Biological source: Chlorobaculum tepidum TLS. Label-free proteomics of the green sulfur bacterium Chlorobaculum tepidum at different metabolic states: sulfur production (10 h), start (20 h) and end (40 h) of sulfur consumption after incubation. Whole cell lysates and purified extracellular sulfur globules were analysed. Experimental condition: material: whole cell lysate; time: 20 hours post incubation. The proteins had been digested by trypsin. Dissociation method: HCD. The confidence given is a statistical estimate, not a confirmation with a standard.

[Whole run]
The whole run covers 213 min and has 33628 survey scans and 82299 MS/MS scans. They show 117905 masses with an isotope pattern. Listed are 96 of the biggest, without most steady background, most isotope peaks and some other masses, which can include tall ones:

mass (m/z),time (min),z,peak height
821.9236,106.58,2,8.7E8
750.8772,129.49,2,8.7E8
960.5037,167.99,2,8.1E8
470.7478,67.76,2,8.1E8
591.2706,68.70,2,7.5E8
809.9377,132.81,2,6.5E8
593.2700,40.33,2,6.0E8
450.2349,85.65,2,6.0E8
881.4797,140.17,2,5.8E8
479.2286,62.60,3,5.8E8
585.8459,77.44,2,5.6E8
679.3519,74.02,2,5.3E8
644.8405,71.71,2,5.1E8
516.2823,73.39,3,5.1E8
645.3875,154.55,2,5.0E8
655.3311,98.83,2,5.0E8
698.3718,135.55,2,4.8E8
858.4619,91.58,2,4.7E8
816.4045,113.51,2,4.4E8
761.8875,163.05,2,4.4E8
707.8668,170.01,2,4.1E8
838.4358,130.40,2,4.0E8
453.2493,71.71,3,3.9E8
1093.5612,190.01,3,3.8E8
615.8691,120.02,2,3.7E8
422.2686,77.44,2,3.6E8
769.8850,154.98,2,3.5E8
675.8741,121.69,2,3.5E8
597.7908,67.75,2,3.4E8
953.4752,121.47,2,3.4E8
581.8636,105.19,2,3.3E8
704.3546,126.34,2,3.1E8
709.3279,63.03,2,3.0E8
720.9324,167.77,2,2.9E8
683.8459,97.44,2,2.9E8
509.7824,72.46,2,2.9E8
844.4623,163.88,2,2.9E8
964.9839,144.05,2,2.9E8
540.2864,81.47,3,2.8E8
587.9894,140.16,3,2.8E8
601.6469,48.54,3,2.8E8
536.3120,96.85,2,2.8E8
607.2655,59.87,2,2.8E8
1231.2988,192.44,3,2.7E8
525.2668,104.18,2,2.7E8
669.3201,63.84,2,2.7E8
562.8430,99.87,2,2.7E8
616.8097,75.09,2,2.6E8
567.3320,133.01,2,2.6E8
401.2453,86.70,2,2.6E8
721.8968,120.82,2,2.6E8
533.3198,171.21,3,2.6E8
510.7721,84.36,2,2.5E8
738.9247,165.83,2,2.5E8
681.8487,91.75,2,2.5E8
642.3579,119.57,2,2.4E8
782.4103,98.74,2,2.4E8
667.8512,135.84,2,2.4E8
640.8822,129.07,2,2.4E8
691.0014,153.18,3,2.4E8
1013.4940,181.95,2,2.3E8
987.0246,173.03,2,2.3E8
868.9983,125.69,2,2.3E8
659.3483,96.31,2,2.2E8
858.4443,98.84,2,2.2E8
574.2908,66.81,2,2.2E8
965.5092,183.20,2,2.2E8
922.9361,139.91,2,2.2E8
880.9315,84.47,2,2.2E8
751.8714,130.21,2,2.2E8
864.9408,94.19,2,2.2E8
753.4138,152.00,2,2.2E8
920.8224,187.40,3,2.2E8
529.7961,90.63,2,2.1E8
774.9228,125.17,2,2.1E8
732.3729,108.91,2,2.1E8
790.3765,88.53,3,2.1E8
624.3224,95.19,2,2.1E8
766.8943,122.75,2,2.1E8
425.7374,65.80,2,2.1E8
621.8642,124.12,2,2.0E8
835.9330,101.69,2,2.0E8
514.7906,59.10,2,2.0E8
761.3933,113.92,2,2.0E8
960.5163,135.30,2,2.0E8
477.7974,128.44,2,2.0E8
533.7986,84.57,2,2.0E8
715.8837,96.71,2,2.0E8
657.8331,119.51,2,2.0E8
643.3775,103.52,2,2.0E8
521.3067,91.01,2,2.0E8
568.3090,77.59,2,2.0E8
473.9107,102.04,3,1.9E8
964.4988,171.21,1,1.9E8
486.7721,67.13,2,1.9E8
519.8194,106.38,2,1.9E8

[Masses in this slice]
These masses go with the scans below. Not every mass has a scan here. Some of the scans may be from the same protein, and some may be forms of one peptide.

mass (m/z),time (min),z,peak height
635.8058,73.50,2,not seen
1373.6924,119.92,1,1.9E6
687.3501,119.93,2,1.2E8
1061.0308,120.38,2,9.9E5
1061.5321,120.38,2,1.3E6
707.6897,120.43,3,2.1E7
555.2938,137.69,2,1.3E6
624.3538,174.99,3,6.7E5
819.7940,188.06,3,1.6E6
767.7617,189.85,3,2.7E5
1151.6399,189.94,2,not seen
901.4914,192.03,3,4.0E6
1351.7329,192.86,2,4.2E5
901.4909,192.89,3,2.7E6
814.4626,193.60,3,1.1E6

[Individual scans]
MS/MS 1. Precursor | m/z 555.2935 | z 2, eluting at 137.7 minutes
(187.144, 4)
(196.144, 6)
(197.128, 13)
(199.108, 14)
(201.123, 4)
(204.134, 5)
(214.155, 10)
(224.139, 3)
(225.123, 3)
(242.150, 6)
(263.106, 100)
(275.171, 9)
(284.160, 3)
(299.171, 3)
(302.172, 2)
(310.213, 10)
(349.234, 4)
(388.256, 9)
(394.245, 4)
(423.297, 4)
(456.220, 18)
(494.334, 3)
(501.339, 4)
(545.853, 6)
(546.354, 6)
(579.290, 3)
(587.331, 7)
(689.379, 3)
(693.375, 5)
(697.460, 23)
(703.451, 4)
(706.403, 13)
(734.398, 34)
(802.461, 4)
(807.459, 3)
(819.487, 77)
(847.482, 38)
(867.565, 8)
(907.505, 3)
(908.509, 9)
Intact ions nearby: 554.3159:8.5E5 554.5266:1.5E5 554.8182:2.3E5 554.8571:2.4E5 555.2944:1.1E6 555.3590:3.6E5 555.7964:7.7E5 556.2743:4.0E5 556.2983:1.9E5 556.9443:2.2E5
Assignments: 263.11 y2, 819.49 a7, 847.48 b7, 734.40 b6, 199.11 y2-CH4SO, 706.40 a6, 587.33 b5, 284.16 int. VSP
Sequence: RVSPFFIPM[Oxidation] (prob. 0.50)

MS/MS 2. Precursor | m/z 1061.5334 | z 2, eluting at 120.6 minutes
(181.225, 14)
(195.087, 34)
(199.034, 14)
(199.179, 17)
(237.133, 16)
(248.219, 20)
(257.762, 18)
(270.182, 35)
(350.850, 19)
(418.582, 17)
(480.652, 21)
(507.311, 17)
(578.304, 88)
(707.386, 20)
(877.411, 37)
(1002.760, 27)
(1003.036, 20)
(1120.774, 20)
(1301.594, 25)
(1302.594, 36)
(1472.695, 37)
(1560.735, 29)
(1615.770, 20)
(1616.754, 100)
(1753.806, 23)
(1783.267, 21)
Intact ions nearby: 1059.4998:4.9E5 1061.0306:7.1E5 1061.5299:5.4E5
Assignments: 578.30 y4, 1302.59 y11 isotope, 270.18 b3, 1301.59 y11, 707.39 b8, 1615.77 y15
Sequence: IGVVHGSGIGGMTVYDQQFR isolated at M+1 (prob. 0.85)

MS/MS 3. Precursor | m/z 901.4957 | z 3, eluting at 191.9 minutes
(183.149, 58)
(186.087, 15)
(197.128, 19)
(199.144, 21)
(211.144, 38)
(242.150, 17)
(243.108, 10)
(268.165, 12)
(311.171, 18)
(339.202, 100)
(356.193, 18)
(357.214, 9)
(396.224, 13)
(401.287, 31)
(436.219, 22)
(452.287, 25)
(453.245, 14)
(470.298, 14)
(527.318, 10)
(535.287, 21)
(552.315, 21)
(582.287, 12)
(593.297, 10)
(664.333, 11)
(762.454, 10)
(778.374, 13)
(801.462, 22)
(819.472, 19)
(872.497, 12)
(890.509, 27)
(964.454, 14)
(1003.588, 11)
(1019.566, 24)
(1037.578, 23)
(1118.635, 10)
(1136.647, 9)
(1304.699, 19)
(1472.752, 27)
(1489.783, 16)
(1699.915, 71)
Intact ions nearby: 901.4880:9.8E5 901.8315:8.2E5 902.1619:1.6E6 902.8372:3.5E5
Assignments: 199.14 b2, 964.45 y8, 778.37 y7, 664.33 y6, 593.30 y5
Sequence: VVVTGIGVLSPIGLSAGAFWNALM[Oxidation]EGK (prob. 0.60)

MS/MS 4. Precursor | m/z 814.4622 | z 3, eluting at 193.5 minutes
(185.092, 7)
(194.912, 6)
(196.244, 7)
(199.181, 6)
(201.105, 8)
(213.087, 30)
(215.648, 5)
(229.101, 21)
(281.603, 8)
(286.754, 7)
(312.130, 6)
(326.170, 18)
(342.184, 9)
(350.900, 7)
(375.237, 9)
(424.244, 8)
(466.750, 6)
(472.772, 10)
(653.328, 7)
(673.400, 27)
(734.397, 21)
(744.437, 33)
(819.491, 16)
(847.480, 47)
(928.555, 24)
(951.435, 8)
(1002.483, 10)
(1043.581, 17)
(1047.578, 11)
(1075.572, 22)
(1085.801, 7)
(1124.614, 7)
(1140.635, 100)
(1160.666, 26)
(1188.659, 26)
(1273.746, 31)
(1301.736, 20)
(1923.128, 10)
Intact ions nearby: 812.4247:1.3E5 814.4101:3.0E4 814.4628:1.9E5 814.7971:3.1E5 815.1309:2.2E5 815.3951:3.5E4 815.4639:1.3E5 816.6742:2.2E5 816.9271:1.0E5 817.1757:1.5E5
Assignments: 1140.64 y11, 847.48 b7, 744.44 y7, 1273.75 a11, 213.09 int. PD, 673.40 y6, 1188.66 b10, 1160.67 a10, 928.56 y9, 1075.57 b9, 229.10 int. PM, 734.40 b6, 1301.74 b11, 326.17 int. IPD, 1043.58 y10, 819.49 a7, 1047.58 a9, 472.77 b8++, 342.18 int. IPM, 375.24 y3, 424.24 b7++, 201.11 int. PM-CO, 185.09 int. SP
Sequence: RVSPFFIPMLIPDIAAGQISIR (prob. 0.99)

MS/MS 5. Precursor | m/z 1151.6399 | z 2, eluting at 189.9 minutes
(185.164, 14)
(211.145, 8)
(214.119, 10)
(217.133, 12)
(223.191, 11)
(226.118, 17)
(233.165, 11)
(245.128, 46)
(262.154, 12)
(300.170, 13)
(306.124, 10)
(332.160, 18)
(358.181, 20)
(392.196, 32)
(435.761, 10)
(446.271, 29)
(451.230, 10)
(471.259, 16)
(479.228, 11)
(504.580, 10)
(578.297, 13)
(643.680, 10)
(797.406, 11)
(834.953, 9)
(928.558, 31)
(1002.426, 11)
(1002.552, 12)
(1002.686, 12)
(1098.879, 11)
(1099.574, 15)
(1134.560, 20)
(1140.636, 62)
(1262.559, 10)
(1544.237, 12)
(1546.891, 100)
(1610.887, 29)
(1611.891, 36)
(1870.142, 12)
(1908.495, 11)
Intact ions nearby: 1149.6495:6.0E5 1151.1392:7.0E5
Assignments: 1546.89 y15-CH4SO, 1140.64 y11, 1611.89 y15 isotope, 928.56 y9, 1610.89 y15, 578.30 b5
Sequence: VSPFFIPM[Oxidation]LIPDIAAGQISIR isolated at M+1 (prob. 0.60)

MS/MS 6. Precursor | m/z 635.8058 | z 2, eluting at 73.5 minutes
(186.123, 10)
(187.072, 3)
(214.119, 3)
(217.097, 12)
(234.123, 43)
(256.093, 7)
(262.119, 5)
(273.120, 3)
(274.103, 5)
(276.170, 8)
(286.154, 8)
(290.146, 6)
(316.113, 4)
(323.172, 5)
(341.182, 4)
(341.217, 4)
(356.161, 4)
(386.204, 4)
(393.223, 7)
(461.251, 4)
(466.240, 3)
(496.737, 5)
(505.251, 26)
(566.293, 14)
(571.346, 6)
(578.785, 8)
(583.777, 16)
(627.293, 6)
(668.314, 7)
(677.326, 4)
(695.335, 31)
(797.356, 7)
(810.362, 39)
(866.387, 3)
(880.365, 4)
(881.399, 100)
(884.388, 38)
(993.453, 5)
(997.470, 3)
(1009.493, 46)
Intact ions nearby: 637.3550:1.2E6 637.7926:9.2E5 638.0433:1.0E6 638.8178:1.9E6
Assignments: 881.40 y7, 1009.49 y8, 234.12 a2, 810.36 y6, 695.34 y5, 505.25 y8++, 566.29 y4, 578.79 y9++, 276.17 int. FK, 627.29 parent-NH3++, 290.15 y2, 262.12 b2, 496.74 y8-NH3++, 316.11 int. ADE, 677.33 y5-H2O, 461.25 b4, 386.20 y3-NH3, 273.12 y2-NH3, 187.07 int. AD
Sequence: NFKADEYIDR (prob. 0.99)

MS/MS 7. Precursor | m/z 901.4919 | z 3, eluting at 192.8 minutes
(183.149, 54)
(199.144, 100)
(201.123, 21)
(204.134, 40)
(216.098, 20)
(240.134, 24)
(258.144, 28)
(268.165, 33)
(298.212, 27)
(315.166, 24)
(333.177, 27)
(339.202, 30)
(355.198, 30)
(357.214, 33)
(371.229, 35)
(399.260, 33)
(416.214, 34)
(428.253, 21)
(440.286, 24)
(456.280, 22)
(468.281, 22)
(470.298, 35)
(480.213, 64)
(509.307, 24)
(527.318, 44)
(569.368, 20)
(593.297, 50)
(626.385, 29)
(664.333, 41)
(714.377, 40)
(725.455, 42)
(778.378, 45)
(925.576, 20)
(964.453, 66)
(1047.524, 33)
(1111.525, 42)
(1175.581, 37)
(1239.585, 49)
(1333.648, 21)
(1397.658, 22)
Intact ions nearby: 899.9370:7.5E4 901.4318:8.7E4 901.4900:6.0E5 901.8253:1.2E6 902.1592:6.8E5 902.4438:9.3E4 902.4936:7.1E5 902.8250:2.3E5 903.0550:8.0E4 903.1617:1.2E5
Assignments: 199.14 b2, 964.45 y8, 480.21 y4, 593.30 y5, 1239.59 y11, 778.38 y7, 725.46 b8, 1111.53 y9, 664.33 y6, 204.13 y2, 714.38 y7-CH4SO, 1175.58 y11-CH4SO, 371.23 int. VTGI, 416.21 y4-CH4SO, 268.17 int. PIG, 399.26 b4, 357.21 int. VVTG, 1047.52 y9-CH4SO, 355.20 int. SPIG, 626.39 b7, 258.14 int. VTG, 333.18 y3, 298.21 b3, 240.13 int. VTG-H2O, 315.17 y3-H2O, 456.28 b5, 468.28 int. PIGLS, 1397.66 y13, 201.12 int. VT, 1333.65 y13-CH4SO, 925.58 b10, 216.10 int. SAG, 569.37 b6
Sequence: VVVTGIGVLSPIGLSAGAFWNALM[Oxidation]EGK (prob. 0.99)

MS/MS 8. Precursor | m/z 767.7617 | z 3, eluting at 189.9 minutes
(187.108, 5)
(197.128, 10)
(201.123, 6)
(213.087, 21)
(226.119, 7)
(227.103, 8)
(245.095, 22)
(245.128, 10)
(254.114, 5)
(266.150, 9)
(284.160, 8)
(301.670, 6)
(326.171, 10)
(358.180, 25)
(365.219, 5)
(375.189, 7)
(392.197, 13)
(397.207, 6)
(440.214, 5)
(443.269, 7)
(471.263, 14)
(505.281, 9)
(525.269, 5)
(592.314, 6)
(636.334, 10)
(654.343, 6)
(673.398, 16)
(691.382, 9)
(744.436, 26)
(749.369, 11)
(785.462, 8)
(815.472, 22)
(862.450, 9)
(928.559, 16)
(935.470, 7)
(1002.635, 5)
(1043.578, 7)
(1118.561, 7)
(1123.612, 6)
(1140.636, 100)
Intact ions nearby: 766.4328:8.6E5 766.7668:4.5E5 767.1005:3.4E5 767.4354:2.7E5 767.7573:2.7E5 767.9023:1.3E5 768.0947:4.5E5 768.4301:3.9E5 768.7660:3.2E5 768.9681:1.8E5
Compared with scan 4, this peptide measures about 140.10 Da lighter. Shared peaks include scan 4's y6, y7, y9, y10 and y11. Shifted by that mass: scan 4's b9 to 935.47 (b8 here).
Assignments: 1140.64 y11, 744.44 y7, 358.18 int. IPM[Oxidation], 245.10 int. PM[Oxidation], 815.47 y8, 213.09 int. PD, 673.40 y6, 928.56 y9, 471.26 int. IPM[Oxidation]L, 392.20 int. PFF, 749.37 int. PFFIPM[Oxidation], 245.13 int. PF, 326.17 int. IPD, 505.28 int. PFFI, 691.38 b6, 266.15 b3-H2O, 284.16 b3, 935.47 b8, 1043.58 y10, 201.12 int. IS, 1123.61 y11-NH3, 397.21 int. PDIA, 525.27 int. PDIAAG, 187.11 b2
Sequence: VSPFFIPM[Oxidation]LIPDIAAGQISIR (prob. 0.99)

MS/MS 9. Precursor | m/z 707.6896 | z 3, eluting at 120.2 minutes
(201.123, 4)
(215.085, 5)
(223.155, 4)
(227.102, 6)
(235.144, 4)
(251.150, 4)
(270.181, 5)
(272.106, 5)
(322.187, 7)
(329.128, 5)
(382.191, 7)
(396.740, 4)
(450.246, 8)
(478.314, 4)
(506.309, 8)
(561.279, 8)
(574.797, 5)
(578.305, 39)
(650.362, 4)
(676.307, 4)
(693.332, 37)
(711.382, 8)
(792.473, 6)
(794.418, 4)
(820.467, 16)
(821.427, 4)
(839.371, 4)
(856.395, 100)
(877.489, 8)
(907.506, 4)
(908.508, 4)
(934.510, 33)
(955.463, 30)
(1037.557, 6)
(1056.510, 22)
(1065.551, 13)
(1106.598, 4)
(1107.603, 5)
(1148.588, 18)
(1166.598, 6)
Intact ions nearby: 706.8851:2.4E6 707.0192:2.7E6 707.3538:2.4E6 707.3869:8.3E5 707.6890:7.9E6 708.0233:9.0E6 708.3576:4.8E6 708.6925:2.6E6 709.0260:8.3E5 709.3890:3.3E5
Assignments: 856.40 y6, 578.31 y4, 693.33 y5, 934.51 b11, 955.46 y7, 1056.51 y8, 1148.59 b13-H2O, 820.47 b9, 1065.55 b12, 877.49 b10, 506.31 b5, 450.25 y3, 561.28 y4-NH3, 322.19 y2, 1166.60 b13, 792.47 a9, 1037.56 a12, 270.18 b3, 574.80 b13-H2O++, 478.31 a5, 201.12 int. TV, 839.37 y6-NH3, 650.36 b7, 676.31 y5-NH3
Sequence: IGVVHGSGIGGMTVYDQQFR (prob. 0.99)

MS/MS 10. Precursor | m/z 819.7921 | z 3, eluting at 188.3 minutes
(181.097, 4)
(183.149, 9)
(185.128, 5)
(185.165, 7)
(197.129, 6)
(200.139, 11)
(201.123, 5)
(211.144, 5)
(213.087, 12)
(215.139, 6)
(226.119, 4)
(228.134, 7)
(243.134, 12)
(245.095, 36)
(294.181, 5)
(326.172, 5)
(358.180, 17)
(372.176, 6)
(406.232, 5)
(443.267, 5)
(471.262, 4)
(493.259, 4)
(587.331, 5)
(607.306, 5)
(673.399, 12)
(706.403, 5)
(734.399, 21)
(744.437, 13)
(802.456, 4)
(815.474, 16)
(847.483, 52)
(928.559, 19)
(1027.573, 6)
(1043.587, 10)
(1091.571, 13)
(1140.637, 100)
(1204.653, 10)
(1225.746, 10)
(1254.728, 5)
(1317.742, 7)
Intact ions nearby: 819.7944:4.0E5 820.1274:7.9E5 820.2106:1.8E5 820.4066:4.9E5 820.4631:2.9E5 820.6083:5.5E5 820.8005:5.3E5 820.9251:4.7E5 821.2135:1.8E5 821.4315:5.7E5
Compared with scan 4, this peptide measures about 15.99 Da heavier. Shared peaks include scan 4's b6, b7, y6, y7, y9, y10 and y11. Shifted by that mass: that scan's b9 to 1091.57, b10 to 1204.65, b11 to 1317.74.
Assignments: 1140.64 y11, 847.48 b7, 245.10 int. PM[Oxidation], 734.40 b6, 928.56 y9, 358.18 int. IPM[Oxidation], 815.47 y8, 744.44 y7, 1091.57 b9, 673.40 y6, 213.09 int. PD, 1043.59 y10, 1204.65 b10, 183.15 int. IP-CO, 1317.74 b11, 1027.57 b9-CH4SO, 211.14 int. IP, 185.13 int. IA, 706.40 a6, 587.33 b5, 201.12 int. IS, 326.17 int. IPD, 471.26 int. IPM[Oxidation]L
Sequence: RVSPFFIPM[Oxidation]LIPDIAAGQISIR (prob. 0.99)

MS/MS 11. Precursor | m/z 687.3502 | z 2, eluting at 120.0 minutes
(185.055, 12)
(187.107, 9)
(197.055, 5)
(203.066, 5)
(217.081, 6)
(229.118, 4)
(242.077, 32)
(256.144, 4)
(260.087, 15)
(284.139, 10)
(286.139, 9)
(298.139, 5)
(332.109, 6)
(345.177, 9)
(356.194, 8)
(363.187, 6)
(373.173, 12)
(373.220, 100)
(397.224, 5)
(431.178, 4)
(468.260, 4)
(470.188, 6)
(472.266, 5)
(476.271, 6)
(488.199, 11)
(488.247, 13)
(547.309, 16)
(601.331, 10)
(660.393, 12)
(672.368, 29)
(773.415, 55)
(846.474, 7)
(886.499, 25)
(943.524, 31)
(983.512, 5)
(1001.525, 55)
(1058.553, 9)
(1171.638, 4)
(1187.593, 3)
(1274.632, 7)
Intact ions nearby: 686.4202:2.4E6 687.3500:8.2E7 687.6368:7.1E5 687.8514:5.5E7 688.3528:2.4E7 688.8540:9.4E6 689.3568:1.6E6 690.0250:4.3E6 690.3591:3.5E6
Assignments: 373.22 y3, 773.42 y7, 1001.53 y9, 242.08 b3-H2O, 672.37 y6, 886.50 y8, 260.09 b3, 488.25 y4, 185.06 b2-H2O, 373.17 b4, 488.20 b5, 601.33 y5, 286.14 int. GLD, 345.18 a4, 356.19 y3-NH3, 470.19 b5-H2O, 203.07 b2, 983.51 y9-H2O, 1171.64 y11, 229.12 int. LD
Sequence: DSGLDLTAIDPTR (prob. 0.99)
Looks chimeric with: VSEDPWIALSEK, 2+, precursor 687.35. Ions: 187.11 b2, 363.19 y3, 431.18 b4, 476.27 y4, 547.31 y5, 660.39 y6, 846.47 y7, 943.52 y8, 1058.55 y9, 1187.59 y10, 1274.63 y11

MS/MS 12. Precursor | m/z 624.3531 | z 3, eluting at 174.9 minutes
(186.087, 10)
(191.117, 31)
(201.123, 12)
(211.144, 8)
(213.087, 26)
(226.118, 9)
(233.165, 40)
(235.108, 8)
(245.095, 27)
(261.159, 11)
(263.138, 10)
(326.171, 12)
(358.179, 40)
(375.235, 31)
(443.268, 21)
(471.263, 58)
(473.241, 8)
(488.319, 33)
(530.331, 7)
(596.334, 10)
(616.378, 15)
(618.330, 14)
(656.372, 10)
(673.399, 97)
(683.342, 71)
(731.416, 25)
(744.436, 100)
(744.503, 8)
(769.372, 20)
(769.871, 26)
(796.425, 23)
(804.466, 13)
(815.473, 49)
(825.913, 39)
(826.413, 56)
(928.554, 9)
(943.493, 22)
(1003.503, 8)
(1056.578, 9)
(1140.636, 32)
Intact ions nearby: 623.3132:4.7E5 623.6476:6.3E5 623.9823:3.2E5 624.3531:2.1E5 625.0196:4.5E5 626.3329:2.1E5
Compared with scan 8, this peptide measures about 430.23 Da lighter. Shared peaks include that scan's y6, y7, y8, y9 and y11. Shifted by that mass: scan 8's b6 to 261.16 (b2 here).
Assignments: 744.44 y7, 673.40 y6, 683.34 int. PM[Oxidation]LIPD, 471.26 int. IPM[Oxidation]L, 815.47 y8, 233.17 a2, 358.18 int. IPM[Oxidation], 488.32 y4, 1140.64 y11, 375.24 y3, 245.10 int. PM[Oxidation], 213.09 int. PD, 731.42 b6, 943.49 b8, 616.38 y5, 618.33 b5, 326.17 int. IPD, 201.12 int. IS, 261.16 b2, 656.37 y6-NH3, 186.09 int. GQ, 1056.58 b9, 928.55 y9, 211.14 int. IP
Sequence: FIPM[Oxidation]LIPDIAAGQISIR (prob. 0.98)

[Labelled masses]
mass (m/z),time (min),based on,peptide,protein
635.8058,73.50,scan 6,NFKADEYIDR,fabF
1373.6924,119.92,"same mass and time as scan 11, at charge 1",DSGLDLTAIDPTR,fabF
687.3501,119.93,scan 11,DSGLDLTAIDPTR,fabF
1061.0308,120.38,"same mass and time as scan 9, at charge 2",IGVVHGSGIGGMTVYDQQFR,fabF
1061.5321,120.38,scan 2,IGVVHGSGIGGMTVYDQQFR isolated at M+1,fabF
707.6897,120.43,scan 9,IGVVHGSGIGGMTVYDQQFR,fabF
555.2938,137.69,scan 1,RVSPFFIPM[Oxidation] (only a guess),"fabF, if the peptide is right"
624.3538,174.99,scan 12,FIPM[Oxidation]LIPDIAAGQISIR,fabF
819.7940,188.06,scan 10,RVSPFFIPM[Oxidation]LIPDIAAGQISIR,fabF
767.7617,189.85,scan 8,VSPFFIPM[Oxidation]LIPDIAAGQISIR,fabF
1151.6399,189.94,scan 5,VSPFFIPM[Oxidation]LIPDIAAGQISIR isolated at M+1 (uncertain),"fabF, if the peptide is right"
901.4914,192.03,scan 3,VVVTGIGVLSPIGLSAGAFWNALM[Oxidation]EGK (uncertain),"fabF, if the peptide is right"
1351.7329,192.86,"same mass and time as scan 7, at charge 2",VVVTGIGVLSPIGLSAGAFWNALM[Oxidation]EGK,fabF
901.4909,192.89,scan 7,VVVTGIGVLSPIGLSAGAFWNALM[Oxidation]EGK,fabF
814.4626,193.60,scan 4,RVSPFFIPMLIPDIAAGQISIR,fabF

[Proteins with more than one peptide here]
- Scans 2, 4, 6, 7, 8, 9, 10, 11 and 12: 7 peptides of 3-oxoacyl-[acyl-carrier-protein] synthase 2 (fabF, Q8KAN8). These scans cover residues 4-30, 54-63, 86-118 and 127-148 of its 413 residues. Scans 1, 3 and 5 may belong here too.